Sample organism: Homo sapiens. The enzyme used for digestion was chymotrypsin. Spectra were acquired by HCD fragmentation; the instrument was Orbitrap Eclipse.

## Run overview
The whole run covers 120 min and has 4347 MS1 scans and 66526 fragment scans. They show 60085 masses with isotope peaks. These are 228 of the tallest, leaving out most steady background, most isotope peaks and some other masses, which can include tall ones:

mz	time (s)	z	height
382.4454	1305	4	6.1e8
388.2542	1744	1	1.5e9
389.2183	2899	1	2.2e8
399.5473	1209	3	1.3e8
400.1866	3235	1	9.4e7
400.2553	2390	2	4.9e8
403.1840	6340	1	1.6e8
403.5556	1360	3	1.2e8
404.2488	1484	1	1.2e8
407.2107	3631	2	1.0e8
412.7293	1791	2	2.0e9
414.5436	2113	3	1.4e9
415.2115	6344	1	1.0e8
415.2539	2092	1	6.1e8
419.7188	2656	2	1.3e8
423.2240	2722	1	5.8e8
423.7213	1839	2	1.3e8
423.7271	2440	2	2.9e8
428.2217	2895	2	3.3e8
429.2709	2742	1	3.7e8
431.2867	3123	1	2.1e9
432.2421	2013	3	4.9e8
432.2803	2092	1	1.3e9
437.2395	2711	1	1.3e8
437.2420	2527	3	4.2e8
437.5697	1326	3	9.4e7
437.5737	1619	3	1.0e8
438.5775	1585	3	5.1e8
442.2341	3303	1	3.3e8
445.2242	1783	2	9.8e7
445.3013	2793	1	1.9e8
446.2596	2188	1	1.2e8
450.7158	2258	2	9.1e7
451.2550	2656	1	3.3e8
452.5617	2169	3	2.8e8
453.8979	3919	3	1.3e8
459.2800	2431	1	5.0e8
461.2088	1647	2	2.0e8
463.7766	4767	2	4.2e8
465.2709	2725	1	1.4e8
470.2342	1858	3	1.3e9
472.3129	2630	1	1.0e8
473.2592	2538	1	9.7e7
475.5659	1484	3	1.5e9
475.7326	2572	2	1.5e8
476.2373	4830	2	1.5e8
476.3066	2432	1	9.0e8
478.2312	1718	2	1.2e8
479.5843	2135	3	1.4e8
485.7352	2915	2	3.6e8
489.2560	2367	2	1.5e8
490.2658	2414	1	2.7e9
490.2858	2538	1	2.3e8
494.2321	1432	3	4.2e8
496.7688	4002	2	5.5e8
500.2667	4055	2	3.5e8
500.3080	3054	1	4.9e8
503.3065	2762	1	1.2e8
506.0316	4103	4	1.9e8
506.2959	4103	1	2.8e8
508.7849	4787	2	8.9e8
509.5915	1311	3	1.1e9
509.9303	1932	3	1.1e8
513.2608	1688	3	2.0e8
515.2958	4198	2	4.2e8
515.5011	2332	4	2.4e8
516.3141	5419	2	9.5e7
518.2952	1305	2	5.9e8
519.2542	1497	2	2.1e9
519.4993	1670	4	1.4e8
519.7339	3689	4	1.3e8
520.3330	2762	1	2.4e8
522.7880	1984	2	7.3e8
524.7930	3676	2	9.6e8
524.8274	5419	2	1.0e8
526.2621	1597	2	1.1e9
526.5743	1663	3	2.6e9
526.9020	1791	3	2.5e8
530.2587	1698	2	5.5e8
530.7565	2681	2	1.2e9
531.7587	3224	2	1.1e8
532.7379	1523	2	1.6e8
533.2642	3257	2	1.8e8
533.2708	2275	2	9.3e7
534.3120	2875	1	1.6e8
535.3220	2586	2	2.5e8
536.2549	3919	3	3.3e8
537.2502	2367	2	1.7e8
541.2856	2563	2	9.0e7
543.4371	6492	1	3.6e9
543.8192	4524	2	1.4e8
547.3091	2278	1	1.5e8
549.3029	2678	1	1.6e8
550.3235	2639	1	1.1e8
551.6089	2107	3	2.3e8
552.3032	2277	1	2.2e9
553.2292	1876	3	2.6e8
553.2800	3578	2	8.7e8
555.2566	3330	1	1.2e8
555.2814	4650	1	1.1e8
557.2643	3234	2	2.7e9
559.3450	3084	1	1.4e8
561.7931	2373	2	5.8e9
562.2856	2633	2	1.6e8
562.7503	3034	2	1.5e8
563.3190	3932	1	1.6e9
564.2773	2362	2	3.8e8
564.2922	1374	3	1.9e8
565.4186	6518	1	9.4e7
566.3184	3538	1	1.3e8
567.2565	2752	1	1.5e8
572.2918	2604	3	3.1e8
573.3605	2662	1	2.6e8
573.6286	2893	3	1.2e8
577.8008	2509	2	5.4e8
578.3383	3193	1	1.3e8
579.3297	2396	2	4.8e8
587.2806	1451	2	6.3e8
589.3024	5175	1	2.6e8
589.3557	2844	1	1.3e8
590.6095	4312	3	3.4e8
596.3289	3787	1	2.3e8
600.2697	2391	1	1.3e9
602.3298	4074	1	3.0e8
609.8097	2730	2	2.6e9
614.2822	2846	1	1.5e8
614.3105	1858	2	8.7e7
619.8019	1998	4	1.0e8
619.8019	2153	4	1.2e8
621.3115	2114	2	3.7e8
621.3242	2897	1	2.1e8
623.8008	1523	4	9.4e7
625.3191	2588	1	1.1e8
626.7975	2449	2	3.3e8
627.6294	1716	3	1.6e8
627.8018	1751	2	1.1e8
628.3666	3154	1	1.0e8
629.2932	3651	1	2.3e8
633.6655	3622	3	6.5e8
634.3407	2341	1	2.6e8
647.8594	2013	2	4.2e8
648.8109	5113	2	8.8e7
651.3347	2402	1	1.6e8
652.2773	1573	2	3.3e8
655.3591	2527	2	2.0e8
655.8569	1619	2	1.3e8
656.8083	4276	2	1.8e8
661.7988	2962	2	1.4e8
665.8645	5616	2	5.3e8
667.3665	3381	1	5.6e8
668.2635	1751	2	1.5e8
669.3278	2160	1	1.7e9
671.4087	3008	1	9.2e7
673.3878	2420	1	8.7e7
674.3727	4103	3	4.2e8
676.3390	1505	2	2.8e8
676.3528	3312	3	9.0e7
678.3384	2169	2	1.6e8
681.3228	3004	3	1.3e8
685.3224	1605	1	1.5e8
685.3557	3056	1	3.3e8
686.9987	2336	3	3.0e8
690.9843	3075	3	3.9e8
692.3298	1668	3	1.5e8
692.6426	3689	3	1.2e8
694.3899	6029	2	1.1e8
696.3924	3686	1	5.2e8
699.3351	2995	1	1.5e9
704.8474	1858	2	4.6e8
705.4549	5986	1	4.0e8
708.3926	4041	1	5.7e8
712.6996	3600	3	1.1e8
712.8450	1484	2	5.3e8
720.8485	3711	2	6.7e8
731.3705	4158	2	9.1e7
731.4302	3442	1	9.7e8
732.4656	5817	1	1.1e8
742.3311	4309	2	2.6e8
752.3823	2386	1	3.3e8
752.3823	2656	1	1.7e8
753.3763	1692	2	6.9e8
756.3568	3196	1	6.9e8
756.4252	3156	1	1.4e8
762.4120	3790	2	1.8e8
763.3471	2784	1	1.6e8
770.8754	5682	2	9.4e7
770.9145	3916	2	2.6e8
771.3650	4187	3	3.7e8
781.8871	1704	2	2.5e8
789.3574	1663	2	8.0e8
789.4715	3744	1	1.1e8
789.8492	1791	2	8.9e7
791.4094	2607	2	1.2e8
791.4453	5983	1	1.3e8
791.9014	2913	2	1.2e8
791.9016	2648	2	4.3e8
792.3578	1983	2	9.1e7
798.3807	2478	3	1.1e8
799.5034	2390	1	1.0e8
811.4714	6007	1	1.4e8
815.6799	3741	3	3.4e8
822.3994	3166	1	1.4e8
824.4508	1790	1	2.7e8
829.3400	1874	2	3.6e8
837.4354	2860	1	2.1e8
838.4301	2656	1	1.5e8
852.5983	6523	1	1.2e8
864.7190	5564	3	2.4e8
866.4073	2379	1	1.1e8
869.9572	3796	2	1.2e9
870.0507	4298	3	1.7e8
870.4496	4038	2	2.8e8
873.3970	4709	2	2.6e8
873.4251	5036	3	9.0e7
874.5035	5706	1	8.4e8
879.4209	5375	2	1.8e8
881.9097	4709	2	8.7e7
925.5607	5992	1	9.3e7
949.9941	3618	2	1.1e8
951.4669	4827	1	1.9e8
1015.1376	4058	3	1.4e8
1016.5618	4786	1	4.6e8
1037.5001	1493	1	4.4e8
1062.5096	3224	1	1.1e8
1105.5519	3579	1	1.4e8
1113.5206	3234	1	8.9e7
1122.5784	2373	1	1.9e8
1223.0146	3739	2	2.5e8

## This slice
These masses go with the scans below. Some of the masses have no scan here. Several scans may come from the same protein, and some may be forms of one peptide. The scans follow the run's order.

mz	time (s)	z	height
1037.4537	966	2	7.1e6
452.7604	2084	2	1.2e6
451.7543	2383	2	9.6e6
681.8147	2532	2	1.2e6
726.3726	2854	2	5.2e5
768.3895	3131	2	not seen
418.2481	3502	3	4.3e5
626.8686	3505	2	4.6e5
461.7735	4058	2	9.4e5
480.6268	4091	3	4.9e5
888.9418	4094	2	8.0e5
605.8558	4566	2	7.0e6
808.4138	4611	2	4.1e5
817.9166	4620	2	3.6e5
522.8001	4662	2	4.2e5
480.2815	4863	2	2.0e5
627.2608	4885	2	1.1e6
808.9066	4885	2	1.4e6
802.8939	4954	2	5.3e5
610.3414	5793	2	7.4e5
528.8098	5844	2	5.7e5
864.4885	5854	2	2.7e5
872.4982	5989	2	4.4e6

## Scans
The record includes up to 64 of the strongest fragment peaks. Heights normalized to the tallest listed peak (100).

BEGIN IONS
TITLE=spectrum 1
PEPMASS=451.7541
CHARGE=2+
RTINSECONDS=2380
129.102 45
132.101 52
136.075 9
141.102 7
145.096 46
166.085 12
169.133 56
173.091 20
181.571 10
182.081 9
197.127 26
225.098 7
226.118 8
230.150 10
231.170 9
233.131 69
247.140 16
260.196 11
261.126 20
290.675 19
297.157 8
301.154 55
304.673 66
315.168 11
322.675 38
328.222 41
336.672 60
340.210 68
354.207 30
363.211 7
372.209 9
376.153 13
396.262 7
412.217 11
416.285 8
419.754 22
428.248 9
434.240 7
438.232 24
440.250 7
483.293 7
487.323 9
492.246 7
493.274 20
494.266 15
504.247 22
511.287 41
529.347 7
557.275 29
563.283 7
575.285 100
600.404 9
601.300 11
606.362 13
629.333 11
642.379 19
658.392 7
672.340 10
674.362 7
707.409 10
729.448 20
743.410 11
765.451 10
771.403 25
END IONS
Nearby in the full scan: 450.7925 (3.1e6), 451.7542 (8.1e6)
Fragment matches: y1 (132.101); b2-CH4SO (197.127); y2 (231.170); a2 (233.131); b2 (261.126); int. DKA (315.168); y3 (328.222); b6++ (336.672); b3 (376.153); int. KAPV (396.262); int. DKAP (412.217); prec-CH4SO++ (419.754); int. LDKA (428.248); b4-CH4SO (440.250); b4 (504.247); b5-CH4SO (511.287); b5-H2O (557.275); b5 (575.285); y6 (642.379); b6 (672.340); b7-CH4SO (707.409); a7 (743.410); b7 (771.403)
Interpretation: M(+15.99)LDKAPVL (high)
Protein: Acid ceramidase (ASAH1, Q13510)

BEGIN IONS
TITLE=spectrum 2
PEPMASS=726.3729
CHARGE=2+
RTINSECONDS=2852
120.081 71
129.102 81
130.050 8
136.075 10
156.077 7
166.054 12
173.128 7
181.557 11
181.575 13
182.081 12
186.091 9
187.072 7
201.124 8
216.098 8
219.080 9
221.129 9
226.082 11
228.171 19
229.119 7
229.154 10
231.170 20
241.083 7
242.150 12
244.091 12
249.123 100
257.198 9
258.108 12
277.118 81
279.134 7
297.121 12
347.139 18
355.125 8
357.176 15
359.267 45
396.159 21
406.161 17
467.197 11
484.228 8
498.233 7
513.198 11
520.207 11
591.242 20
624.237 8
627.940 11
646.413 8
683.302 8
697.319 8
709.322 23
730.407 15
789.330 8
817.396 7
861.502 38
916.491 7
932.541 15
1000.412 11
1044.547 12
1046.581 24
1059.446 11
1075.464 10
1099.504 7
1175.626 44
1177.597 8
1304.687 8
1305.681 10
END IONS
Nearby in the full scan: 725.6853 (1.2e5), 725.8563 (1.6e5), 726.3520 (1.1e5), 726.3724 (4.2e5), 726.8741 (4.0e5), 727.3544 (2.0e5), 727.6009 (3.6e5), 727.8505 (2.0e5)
Fragment matches: immonium F (120.081); int. TV-CO (173.128); int. TV (201.124); int. SQ (216.098); int. EN-H2O (226.082); int. VK (228.171); y2 (231.170); int. EN (244.091); a2 (249.123); b2 (277.118); y3 (359.267); b3 (406.161); b4 (520.207); b5 (591.242); y6 (646.413); y8 (861.502); y9 (932.541); y10 (1046.581); b10-H2O (1075.464); y11 (1175.626)
Interpretation: FEENASQSTVKVL (high)
Protein: Interleukin enhancer-binding factor 2 (ILF2, Q12905)

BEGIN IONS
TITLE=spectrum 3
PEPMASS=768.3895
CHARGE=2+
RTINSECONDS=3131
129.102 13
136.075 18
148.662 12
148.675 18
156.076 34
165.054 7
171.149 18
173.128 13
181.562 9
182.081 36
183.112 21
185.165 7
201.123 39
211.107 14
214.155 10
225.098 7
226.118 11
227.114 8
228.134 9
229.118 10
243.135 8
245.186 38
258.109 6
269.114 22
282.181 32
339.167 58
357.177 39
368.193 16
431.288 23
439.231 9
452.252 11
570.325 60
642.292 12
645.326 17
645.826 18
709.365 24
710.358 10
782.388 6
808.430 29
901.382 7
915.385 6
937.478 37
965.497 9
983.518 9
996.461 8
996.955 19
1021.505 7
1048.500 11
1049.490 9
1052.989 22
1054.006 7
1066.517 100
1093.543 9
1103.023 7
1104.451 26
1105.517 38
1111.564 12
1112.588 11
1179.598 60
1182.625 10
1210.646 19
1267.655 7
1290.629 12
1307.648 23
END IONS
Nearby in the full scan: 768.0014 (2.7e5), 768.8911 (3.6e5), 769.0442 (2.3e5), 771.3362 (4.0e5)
Fragment matches: immonium Y (136.075); y1 (182.081); a2 (201.123); b2-H2O (211.107); int. VQ (228.134); b2 (229.118); int. IE (243.135); y2 (269.114); b3-H2O (339.167); b3 (357.177); b4-H2O (452.252); y11-H2O++ (645.326); y11-NH3++ (645.826); y6 (709.365); y7 (808.430); y8 (937.478); b8-H2O (965.497); b8 (983.518); y9-H2O (1048.500); y9-NH3 (1049.490); y9 (1066.517); b9 (1111.564); y10 (1179.598); b10 (1210.646); b11 (1267.655); y11-NH3 (1290.629); y11 (1307.648)
Interpretation: EVQIEEVRQVGSY (high)
Protein: Interleukin enhancer-binding factor 2 (ILF2, Q12905)

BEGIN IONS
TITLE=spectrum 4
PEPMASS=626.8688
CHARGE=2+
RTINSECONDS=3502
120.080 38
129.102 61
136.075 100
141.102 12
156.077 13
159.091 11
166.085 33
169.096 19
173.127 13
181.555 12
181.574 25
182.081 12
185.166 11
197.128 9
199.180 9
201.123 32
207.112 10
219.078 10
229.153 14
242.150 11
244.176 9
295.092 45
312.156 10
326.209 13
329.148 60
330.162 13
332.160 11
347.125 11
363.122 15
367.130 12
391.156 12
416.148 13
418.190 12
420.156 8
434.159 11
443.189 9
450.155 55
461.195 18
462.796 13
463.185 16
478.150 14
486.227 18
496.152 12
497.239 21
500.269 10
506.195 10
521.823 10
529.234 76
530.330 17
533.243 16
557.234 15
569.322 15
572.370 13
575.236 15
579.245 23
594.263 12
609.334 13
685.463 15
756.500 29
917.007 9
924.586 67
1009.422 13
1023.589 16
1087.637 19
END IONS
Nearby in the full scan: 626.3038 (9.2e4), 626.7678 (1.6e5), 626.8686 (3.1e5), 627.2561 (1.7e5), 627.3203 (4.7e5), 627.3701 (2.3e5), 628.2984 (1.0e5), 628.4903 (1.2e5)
Fragment matches: immonium F (120.080); immonium Y (136.075); y1 (166.085); y2 (329.148); int. PAY (332.160); b9++ (462.796); y4 (497.239); b5 (572.370); b6 (685.463); b7 (756.500); b9 (924.586); y9 (1023.589); b10 (1087.637)
Interpretation: TKTKILAPAYF (high)
Protein: Acid ceramidase (ASAH1, Q13510)

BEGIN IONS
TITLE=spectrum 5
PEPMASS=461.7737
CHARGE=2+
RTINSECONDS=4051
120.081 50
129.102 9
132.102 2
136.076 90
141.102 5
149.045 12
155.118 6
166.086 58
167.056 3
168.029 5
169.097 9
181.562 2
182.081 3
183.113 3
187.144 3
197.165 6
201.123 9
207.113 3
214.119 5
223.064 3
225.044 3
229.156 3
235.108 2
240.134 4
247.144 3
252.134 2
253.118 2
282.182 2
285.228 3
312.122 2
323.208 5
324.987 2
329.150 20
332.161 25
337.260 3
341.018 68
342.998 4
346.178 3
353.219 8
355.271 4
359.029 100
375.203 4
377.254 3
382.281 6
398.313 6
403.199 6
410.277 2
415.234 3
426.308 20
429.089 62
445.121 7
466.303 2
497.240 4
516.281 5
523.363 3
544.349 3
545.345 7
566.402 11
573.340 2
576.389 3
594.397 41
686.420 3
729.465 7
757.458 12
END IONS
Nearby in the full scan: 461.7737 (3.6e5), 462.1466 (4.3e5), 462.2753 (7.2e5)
Against scan 4, the neutral mass is about 330.19 Da lighter. Recurring here: scan 4's y1, y2 and y4. Moved by the same mass: scan 4's b6 to 355.271 (b3 here), b7 to 426.308 (b4 here), b9 to 594.397 (b6 here), b10 to 757.458 (b7 here).
Fragment matches: immonium F (120.081); immonium Y (136.076); y1 (166.086); int. APA (240.134); int. LAP (282.182); y2 (329.150); int. PAY (332.161); b3-H2O (337.260); int. LAPA (353.219); b3 (355.271); a4 (398.313); int. APAY (403.199); b4 (426.308); y4 (497.240); b5 (523.363); a6 (566.402); b6-H2O (576.389); b6 (594.397); a7 (729.465); b7 (757.458)
Interpretation: KILAPAYF (high)
Protein: Acid ceramidase (ASAH1, Q13510)

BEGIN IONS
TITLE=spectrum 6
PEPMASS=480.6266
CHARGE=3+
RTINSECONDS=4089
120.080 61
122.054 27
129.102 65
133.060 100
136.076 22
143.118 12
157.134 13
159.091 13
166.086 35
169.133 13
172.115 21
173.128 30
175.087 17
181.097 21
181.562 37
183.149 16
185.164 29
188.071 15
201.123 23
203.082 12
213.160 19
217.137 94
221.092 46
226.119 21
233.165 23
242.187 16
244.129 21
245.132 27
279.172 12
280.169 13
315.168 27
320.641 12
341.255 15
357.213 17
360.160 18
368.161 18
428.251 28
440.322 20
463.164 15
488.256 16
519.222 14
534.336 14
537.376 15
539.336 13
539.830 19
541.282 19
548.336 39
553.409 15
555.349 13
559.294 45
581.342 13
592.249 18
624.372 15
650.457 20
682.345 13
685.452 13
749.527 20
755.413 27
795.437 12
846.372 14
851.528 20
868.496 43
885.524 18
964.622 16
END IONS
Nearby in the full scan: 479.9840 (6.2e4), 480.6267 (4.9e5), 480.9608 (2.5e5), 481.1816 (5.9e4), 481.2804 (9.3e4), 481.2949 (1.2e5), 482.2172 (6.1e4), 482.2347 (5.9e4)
Fragment matches: y1 (133.060); a2 (217.137); b2 (245.132); int. DKA (315.168); int. VLK (341.255); int. LDK (357.213); b3 (360.160); int. LDKA (428.251); int. VLKV (440.322); b4 (488.256); int. PVLKV (537.376); b10-H2O++ (539.336); b10-NH3++ (539.830); b5-H2O (541.282); b10++ (548.336); y5-NH3 (555.349); b5 (559.294); int. PVLKVI (650.457); y6 (685.452); b7 (755.413); b8 (868.496)
Interpretation: MLDKAPVLKVIVN (high)
Protein: Acid ceramidase (ASAH1, Q13510)

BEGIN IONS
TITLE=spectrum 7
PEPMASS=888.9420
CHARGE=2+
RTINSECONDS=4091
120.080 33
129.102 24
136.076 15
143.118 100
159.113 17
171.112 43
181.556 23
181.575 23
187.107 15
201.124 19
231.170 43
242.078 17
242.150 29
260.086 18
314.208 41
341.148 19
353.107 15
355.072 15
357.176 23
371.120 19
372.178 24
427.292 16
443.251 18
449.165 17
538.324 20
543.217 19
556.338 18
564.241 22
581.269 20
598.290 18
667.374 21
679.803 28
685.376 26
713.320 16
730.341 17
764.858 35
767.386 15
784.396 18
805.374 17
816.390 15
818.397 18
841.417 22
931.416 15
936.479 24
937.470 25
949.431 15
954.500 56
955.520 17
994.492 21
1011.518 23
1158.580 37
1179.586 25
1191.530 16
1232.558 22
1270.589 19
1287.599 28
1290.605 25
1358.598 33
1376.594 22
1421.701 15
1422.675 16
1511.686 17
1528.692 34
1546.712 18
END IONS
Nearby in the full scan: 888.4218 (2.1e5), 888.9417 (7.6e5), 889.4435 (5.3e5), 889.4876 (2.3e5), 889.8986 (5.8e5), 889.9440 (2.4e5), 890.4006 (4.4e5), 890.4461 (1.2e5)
Fragment matches: immonium F (120.080); a2 (143.118); int. SV-CO (159.113); b2 (171.112); int. SV (187.107); y2 (231.170); int. DGS-H2O (242.078); b3 (242.150); int. DGS (260.086); int. GFED (449.165); b6-NH3 (581.269); b6 (598.290); b7 (713.320); b14++ (730.341); b15-H2O++ (764.858); y8-H2O (805.374); b8 (841.417); b9-NH3 (937.470); b9 (954.500); b10-NH3 (994.492); b10 (1011.518); b11 (1158.580); y11 (1179.586); b12-NH3 (1270.589); y12-NH3 (1290.605); y13 (1421.701); b15-H2O (1528.692); b15 (1546.712)
Interpretation: AVANNQDKLGFEDGSVL (high)
Protein: Ubiquitin carboxyl-terminal hydrolase isozyme L1 (UCHL1, P09936)

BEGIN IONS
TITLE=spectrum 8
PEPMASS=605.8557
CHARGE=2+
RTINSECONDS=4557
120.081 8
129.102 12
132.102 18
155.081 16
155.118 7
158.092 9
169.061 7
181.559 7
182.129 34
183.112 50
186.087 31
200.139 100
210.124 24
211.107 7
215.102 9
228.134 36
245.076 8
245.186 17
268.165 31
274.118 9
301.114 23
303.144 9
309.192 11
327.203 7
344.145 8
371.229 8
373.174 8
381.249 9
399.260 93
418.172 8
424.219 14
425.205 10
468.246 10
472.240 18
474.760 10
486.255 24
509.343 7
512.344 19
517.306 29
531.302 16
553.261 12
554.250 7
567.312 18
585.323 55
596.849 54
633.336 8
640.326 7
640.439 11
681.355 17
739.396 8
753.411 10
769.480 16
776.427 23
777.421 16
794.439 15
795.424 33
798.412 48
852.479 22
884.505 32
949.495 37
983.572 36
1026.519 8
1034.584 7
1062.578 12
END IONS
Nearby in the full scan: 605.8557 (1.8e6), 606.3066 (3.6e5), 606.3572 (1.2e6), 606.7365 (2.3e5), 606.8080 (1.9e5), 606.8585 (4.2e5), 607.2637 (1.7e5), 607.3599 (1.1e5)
Fragment matches: y1 (132.102); int. PG (155.081); a2 (200.139); b2-H2O (210.124); b2-NH3 (211.107); int. VD (215.102); b2 (228.134); int. DE (245.076); y2 (245.186); int. LPG (268.165); b3-H2O (309.192); b3 (327.203); int. VDE (344.145); int. EKL (371.229); int. DEK (373.174); y4-H2O (381.249); y4 (399.260); b4-H2O (424.219); b4-NH3 (425.205); int. VDEK (472.240); b9-H2O++ (474.760); int. DEKL (486.255); y5 (512.344); b10-H2O++ (531.302); b5-H2O (553.261); b5-NH3 (554.250); prec-H2O++ (596.849); y6 (640.439); b6-H2O (681.355); y7 (769.480); b7-H2O (794.439); b7-NH3 (795.424); y8 (884.505); b9-NH3 (949.495); y9 (983.572); b10-NH3 (1062.578)
Interpretation: QVVDEKLPGLL (high)
Protein: Acid ceramidase (ASAH1, Q13510)

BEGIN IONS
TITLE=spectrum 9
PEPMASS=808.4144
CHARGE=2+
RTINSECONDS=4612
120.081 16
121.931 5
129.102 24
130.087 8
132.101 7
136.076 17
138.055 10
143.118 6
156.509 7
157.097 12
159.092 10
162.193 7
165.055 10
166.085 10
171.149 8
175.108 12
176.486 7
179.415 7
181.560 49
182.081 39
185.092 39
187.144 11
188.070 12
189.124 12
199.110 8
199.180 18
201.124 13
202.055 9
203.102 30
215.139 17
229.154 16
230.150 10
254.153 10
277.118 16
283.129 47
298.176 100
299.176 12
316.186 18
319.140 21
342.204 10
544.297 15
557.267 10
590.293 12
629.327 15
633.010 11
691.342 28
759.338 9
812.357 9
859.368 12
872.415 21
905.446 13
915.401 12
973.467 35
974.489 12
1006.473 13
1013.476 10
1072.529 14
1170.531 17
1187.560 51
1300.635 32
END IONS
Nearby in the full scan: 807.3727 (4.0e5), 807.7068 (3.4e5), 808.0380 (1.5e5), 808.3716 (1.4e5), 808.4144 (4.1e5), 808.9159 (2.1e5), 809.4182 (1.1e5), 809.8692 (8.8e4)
Fragment matches: immonium F (120.081); immonium Y (136.076); a2 (175.108); y1 (182.081); b2-H2O (185.092); int. TL-CO (187.144); int. VT (201.124); b2 (203.102); int. TL (215.139); int. TK (230.150); int. FE (277.118); y2 (283.129); b3-H2O (298.176); b3 (316.186); int. LID (342.204); b5 (544.297); y7 (872.415); y8 (973.467); y9 (1072.529); y10-NH3 (1170.531); y10 (1187.560); y11 (1300.635)
Interpretation: TTLIDVTKGQFETY (high)
Protein: Acid ceramidase (ASAH1, Q13510)

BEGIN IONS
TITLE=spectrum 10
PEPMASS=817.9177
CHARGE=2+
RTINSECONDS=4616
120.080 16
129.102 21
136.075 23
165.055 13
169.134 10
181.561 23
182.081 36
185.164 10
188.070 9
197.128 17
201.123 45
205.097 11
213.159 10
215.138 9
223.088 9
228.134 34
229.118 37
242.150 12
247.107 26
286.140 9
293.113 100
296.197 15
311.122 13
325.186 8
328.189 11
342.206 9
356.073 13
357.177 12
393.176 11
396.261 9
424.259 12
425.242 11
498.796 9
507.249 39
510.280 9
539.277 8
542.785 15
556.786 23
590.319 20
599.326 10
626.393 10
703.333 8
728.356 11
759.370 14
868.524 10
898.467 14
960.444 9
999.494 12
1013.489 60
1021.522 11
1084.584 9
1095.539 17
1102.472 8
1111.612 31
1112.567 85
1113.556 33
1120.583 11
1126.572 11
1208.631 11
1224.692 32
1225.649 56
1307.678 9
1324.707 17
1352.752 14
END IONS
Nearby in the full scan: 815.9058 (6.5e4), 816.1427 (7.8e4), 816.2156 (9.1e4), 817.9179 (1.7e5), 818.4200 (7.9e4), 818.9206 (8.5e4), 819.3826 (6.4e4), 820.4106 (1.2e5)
Fragment matches: immonium Y (136.075); y1 (182.081); int. VL-CO (185.164); int. LD-CO (201.123); int. VL (213.159); b2 (228.134); int. LD (229.118); int. GLD (286.140); y2-H2O (293.113); y2 (311.122); int. LDV (328.189); b3 (357.177); b9++ (507.249); b10++ (556.786); b6 (728.356); b8 (898.467); b9 (1013.489); b10-NH3 (1095.539); b10 (1112.567); b11 (1225.649); b12-NH3 (1307.678); b12 (1324.707)
Interpretation: LNEENKGLDVLVEY (high)
Protein: Formin-like protein 2 (FMNL2, Q96PY5)

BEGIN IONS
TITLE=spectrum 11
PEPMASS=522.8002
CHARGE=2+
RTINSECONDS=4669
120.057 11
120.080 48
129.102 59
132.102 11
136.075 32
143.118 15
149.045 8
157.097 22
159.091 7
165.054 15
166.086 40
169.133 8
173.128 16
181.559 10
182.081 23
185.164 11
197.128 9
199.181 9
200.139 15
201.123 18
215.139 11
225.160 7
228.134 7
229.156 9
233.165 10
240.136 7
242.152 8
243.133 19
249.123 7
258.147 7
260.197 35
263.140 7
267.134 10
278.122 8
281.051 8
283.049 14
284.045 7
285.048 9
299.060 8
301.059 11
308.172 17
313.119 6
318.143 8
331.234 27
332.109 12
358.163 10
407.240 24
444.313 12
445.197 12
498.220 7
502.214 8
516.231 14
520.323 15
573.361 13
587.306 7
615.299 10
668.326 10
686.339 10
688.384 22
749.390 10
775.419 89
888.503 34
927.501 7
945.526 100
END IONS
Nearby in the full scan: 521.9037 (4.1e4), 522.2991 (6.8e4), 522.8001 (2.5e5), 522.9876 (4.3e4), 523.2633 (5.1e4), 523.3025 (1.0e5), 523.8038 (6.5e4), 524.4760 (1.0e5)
Fragment matches: a2 (129.102); y1 (132.102); b2 (157.097); int. LS-CO (173.128); int. AK (200.139); int. LS (201.123); int. EL-CO (215.139); int. GLS-H2O (240.136); int. EL (243.133); int. GLS (258.147); y2 (260.197); y3 (331.234); int. SDE (332.109); int. DEL (358.163); y4 (444.313); y5 (573.361); y6 (688.384); y7 (775.419); y8 (888.503); y9 (945.526)
Interpretation: VGLSDELAKL (high)
Protein: V-type proton ATPase subunit C 1 (ATP6V1C1, P21283)

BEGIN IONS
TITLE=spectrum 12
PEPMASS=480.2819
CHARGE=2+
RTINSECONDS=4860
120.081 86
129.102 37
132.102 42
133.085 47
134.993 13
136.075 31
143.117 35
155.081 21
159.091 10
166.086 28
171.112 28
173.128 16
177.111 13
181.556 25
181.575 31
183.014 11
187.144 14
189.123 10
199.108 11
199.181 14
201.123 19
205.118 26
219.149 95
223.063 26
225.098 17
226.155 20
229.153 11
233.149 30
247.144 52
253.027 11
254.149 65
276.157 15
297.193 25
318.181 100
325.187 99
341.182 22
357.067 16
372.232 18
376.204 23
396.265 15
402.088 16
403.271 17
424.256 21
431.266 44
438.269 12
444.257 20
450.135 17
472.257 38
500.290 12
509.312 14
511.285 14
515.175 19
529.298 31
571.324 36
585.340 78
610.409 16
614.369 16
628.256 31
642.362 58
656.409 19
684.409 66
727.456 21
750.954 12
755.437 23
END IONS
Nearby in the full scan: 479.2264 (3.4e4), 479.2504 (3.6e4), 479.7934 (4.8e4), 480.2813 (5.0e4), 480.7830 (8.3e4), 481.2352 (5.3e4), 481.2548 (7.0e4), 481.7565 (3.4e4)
Fragment matches: immonium F (120.081); y2 (205.118); a2 (219.149); b2 (247.144); int. PGV (254.149); y3 (276.157); b3 (318.181); int. PGVA (325.187); a4 (403.271); int. PGVAV (424.256); b4 (431.266); y6-H2O (511.285); y6 (529.298); b6 (585.340); a7 (656.409); b7 (684.409)
Interpretation: FVALPGVAVS (high)
Protein: Cytochrome c oxidase subunit 6A1, mitochondrial (COX6A1, P12074)

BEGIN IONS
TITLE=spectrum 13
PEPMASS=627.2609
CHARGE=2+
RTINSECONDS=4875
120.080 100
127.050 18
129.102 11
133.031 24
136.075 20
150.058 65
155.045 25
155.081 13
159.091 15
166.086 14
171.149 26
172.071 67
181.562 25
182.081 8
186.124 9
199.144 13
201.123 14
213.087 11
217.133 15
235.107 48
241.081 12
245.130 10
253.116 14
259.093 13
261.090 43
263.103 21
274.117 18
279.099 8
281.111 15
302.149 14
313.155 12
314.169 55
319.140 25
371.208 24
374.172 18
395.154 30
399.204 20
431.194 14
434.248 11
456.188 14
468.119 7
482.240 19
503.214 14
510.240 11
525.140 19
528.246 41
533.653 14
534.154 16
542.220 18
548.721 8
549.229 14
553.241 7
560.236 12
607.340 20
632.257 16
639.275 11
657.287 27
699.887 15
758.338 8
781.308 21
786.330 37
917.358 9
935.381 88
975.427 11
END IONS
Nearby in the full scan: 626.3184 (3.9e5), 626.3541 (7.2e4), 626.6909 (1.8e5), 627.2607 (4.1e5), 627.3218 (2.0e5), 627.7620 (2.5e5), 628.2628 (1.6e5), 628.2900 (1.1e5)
Fragment matches: immonium F (120.080); y1 (150.058); b2-NH3 (155.045); b2 (172.071); y2-H2O (261.090); y2 (279.099); int. FPG (302.149); b3 (319.140); int. PFE (374.172); int. FPGP (399.204); int. GPFE (431.194); b5-NH3 (456.188); int. PFEE (503.214); int. PGPFE (528.246); b6-NH3 (553.241); int. PFEEE (632.257); int. PGPFEE (657.287); y6 (781.308); y8 (935.381); b9 (975.427)
Interpretation: GNFPGPFEEEM (high)
Protein: Acid ceramidase (ASAH1, Q13510)

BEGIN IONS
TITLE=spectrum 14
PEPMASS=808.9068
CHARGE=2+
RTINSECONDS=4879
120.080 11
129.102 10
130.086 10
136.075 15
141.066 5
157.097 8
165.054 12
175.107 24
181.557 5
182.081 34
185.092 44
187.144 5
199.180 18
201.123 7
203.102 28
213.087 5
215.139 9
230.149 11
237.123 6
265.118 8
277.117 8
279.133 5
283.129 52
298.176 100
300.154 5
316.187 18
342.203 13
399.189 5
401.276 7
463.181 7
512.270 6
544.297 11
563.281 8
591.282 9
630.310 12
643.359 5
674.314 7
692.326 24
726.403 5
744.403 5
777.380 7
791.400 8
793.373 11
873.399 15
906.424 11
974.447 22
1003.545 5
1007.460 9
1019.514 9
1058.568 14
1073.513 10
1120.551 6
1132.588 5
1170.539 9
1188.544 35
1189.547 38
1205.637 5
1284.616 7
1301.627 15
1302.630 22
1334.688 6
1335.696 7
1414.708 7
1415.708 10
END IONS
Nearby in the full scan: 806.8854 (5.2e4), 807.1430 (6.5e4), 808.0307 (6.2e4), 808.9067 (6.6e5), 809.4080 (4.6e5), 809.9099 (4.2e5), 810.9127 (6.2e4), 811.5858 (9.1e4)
Relative to scan 9, the neutral mass is about 0.98 Da heavier. Recurring here: that scan's b2, b3, b5, y1 and y2. Shifted by that mass: that scan's y7 to 873.399, y8 to 974.447, y9 to 1073.513, y10 to 1188.544, y11 to 1301.627.
Fragment matches: immonium F (120.080); immonium Y (136.075); a2 (175.107); y1 (182.081); b2-H2O (185.092); int. TL-CO (187.144); int. VT (201.123); b2 (203.102); int. TL (215.139); int. TK (230.149); y2-H2O (265.118); int. Q(+0.98)F (277.117); y2 (283.129); b3-H2O (298.176); b3 (316.187); int. LID (342.203); int. GQ(+0.98)FE (463.181); b5 (544.297); b6 (643.359); b7-H2O (726.403); y7 (873.399); y8 (974.447); b10 (1058.568); y9 (1073.513); y10-H2O (1170.539); y10 (1188.544); y10 13C (1189.547); b11 (1205.637); y11 (1301.627); y11 13C (1302.630); b12 (1334.688); b12 13C (1335.696); y12 (1414.708); y12 13C (1415.708)
Interpretation: TTLIDVTKGQ(+0.98)FETY (high)
Protein: Acid ceramidase (ASAH1, Q13510)

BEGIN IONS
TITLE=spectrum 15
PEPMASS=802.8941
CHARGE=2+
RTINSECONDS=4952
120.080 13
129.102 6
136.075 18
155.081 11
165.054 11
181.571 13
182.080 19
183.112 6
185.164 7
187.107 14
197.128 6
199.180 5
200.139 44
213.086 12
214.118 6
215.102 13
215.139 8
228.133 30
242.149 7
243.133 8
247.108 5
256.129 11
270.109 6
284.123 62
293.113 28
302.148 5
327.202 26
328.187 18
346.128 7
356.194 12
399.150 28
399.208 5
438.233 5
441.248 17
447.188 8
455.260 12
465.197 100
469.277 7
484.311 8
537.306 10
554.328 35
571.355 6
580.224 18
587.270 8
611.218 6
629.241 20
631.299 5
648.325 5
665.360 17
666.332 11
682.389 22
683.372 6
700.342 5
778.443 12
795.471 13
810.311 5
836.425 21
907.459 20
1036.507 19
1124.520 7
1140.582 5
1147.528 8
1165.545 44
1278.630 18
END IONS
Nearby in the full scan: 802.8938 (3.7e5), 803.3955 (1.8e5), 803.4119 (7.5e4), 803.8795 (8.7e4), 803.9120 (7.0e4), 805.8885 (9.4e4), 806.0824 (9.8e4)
Fragment matches: immonium Y (136.075); int. PG (155.081); y1 (182.080); int. IT-H2O (197.128); a2 (200.139); int. DP (213.086); int. VN (214.118); int. IT (215.139); b2 (228.133); int. LQ (242.149); int. DPG (270.109); int. PGE (284.123); y2-H2O (293.113); b3 (327.202); int. NLQ (356.194); int. EDPG (399.150); b4 (441.248); y4-H2O (447.188); int. VNLQ (455.260); y4 (465.197); int. NLQI (469.277); b5-NH3 (537.306); b5 (554.328); y5 (580.224); b6-NH3 (665.360); b6 (682.389); b7-NH3 (778.443); b7 (795.471); y7 (810.311); b10 (1140.582)
Interpretation: NIVNLQITEDPGEY (high)
Protein: Neuroplastin (NPTN, Q9Y639)

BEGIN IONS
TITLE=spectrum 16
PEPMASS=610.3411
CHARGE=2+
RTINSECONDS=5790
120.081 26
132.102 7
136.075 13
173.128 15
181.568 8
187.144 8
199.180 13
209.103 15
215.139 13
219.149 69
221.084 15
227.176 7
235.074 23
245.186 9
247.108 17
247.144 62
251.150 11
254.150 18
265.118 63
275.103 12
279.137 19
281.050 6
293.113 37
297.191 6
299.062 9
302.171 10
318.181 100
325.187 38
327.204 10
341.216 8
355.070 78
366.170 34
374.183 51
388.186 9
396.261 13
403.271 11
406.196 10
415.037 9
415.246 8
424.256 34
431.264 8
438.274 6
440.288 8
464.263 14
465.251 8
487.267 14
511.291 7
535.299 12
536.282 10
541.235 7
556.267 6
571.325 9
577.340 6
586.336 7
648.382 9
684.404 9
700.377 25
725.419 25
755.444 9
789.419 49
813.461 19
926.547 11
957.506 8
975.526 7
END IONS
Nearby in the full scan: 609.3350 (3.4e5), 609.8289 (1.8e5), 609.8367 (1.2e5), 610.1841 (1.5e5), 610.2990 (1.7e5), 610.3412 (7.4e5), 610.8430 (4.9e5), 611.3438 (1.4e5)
Relative to scan 12, this peptide measures about 260.12 Da heavier. The peaks in common include that scan's b2, b3, b4 and b7. Moved by the same mass: that scan's y6 to 789.419 (y8 here).
Fragment matches: immonium F (120.081); y1 (132.102); y2-CH4SO (215.139); a2 (219.149); b2 (247.144); int. PGV (254.150); y2 (279.137); y3-CH4SO (302.171); b3 (318.181); int. PGVA (325.187); int. GVAV (327.204); y3 (366.170); a4 (403.271); int. PGVAV (424.256); b4 (431.264); int. PGVAVS (511.291); b7 (684.404); y8-CH4SO (725.419); b8 (755.444); y8 (789.419)
Interpretation: FVALPGVAVSM(+15.99)L (high)
Protein: Cytochrome c oxidase subunit 6A1, mitochondrial (COX6A1, P12074)

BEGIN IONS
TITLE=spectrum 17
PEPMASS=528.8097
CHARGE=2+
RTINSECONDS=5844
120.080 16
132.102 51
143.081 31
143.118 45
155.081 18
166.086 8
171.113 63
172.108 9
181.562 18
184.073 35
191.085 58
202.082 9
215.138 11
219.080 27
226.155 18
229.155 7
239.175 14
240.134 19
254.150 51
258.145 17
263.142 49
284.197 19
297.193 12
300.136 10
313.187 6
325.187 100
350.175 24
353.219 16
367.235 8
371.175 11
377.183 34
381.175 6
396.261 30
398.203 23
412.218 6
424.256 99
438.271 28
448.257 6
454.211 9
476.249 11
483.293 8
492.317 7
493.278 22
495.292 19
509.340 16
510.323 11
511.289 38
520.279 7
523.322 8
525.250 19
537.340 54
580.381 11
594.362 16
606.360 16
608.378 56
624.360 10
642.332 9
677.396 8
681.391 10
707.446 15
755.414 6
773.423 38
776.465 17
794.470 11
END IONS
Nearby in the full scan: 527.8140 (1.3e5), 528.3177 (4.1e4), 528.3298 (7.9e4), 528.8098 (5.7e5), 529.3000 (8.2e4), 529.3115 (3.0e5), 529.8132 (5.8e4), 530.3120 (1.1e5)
Fragment matches: y1 (132.102); a2 (143.118); b2 (171.113); int. AVS-H2O (240.134); int. PGV (254.150); int. AVS (258.145); y2 (263.142); b3 (284.197); int. PGVA (325.187); y3 (350.175); int. LPGV (367.235); int. PGVAV (424.256); b5 (438.271); int. PGVAVS (511.289); y5 (520.279); b6 (537.340); a7 (580.381); b7 (608.378); b8 (707.446); y8-H2O (755.414); y8 (773.423); b9-H2O (776.465)
Interpretation: VALPGVAVSML (high)
Protein: Cytochrome c oxidase subunit 6A1, mitochondrial (COX6A1, P12074)

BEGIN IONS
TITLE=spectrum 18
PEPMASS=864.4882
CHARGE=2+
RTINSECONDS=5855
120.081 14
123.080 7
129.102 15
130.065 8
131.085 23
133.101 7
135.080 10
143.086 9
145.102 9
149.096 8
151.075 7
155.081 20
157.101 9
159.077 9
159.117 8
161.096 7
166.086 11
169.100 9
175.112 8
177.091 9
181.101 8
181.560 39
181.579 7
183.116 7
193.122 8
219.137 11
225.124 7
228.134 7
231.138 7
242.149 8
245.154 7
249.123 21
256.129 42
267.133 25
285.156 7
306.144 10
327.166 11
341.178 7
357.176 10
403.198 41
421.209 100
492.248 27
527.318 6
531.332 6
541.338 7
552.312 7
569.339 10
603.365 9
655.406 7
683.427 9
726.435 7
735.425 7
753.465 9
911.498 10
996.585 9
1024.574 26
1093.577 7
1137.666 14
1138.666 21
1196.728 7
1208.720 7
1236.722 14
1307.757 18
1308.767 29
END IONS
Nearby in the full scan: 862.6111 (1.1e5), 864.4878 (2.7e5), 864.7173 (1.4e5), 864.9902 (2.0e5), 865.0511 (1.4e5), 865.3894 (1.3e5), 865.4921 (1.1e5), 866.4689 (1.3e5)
Fragment matches: immonium F (120.081); y1 (166.086); y2-H2O (249.123); int. PGT (256.129); y2 (267.133); y3-H2O (306.144); int. APGT (327.166); y4-H2O (403.198); y4 (421.209); y5 (492.248); b5-NH3 (552.312); b5 (569.339); b8 (911.498); a9 (996.585); b9 (1024.574); b10 (1137.666); b11 (1236.722); b12 (1307.757); b12 13C (1308.767)
Interpretation: KINNVIDNLIVAPGTF (high)
Protein: Interleukin enhancer-binding factor 2 (ILF2, Q12905)

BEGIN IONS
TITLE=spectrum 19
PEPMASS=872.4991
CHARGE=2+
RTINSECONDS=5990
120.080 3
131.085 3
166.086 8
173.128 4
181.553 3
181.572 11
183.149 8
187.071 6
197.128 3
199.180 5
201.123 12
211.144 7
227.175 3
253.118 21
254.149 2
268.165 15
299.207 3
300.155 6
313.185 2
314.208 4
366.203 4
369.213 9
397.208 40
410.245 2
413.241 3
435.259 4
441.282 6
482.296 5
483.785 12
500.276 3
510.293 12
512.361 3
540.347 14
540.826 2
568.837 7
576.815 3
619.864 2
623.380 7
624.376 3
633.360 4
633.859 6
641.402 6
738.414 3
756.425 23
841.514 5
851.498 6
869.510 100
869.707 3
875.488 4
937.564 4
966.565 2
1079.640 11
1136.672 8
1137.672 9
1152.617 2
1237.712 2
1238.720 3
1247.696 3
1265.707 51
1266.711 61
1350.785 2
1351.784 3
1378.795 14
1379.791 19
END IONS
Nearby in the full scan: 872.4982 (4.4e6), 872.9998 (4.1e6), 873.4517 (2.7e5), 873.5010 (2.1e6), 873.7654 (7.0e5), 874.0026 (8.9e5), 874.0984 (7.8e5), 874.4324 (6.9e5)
Fragment matches: immonium F (120.080); y1 (166.086); int. VT-CO (173.128); int. IP-CO (183.149); int. GE (187.071); int. II-CO (199.180); int. VT (201.123); int. IP (211.144); int. II (227.175); y2 (253.118); int. PLG (268.165); b3 (299.207); int. LGE (300.155); int. GIAA (313.185); int. IIS (314.208); y3 (366.203); int. PLGE (397.208); int. LGEI (413.241); b9++ (435.259); b5 (441.282); b10++ (483.785); int. PLGEI (510.293); b6 (540.347); b12++ (568.837); b7-H2O (623.380); b7-NH3 (624.376); b13++ (633.360); b13++ 13C (633.859); b7 (641.402); b8-H2O (738.414); b8 (756.425); a9 (841.514); b9-H2O (851.498); b9 (869.510); y8 (875.488); b10 (966.565); b11 (1079.640); b12 (1136.672); b12 13C (1137.672); a13 (1237.712); a13 13C (1238.720); b13-H2O (1247.696); b13 (1265.707); b13 13C (1266.711); b14 (1378.795); b14 13C (1379.791)
Interpretation: KGIAAVTDIPLGEIISF (high)
Protein: Acid ceramidase (ASAH1, Q13510)

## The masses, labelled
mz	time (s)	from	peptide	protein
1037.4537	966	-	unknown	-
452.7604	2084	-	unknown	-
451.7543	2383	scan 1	M(+15.99)LDKAPVL	ASAH1
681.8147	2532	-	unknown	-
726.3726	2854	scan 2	FEENASQSTVKVL	ILF2
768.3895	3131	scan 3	EVQIEEVRQVGSY	ILF2
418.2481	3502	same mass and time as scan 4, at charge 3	TKTKILAPAYF	ASAH1
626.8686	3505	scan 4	TKTKILAPAYF	ASAH1
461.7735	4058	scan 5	KILAPAYF	ASAH1
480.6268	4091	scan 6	MLDKAPVLKVIVN	ASAH1
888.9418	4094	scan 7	AVANNQDKLGFEDGSVL	UCHL1
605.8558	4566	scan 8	QVVDEKLPGLL	ASAH1
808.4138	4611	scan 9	TTLIDVTKGQFETY	ASAH1
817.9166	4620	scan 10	LNEENKGLDVLVEY	FMNL2
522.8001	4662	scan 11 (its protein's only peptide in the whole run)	VGLSDELAKL	ATP6V1C1 (rests on one peptide)
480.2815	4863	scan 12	FVALPGVAVS	COX6A1
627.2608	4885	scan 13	GNFPGPFEEEM	ASAH1
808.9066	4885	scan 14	TTLIDVTKGQ(+0.98)FETY	ASAH1
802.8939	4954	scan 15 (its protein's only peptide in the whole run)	NIVNLQITEDPGEY	NPTN (rests on one peptide)
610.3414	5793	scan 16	FVALPGVAVSM(+15.99)L	COX6A1
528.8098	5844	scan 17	VALPGVAVSML	COX6A1
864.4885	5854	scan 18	KINNVIDNLIVAPGTF	ILF2
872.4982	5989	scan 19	KGIAAVTDIPLGEIISF	ASAH1

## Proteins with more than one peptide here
- Scans 1, 4, 5, 6, 8, 9, 13, 14 and 19: 8 peptides of Acid ceramidase (ASAH1, Q13510). These scans cover residues 66-78, 95-133, 271-281 and 371-384 of its 395 residues.
- Scans 2, 3 and 18: 3 peptides of Interleukin enhancer-binding factor 2 (ILF2, Q12905). These scans cover residues 80-108 and 211-223 of its 390 residues.
- Scans 12, 16 and 17: 3 peptides of Cytochrome c oxidase subunit 6A1, mitochondrial (COX6A1, P12074). These scans cover residues 44-55 of its 109 residues.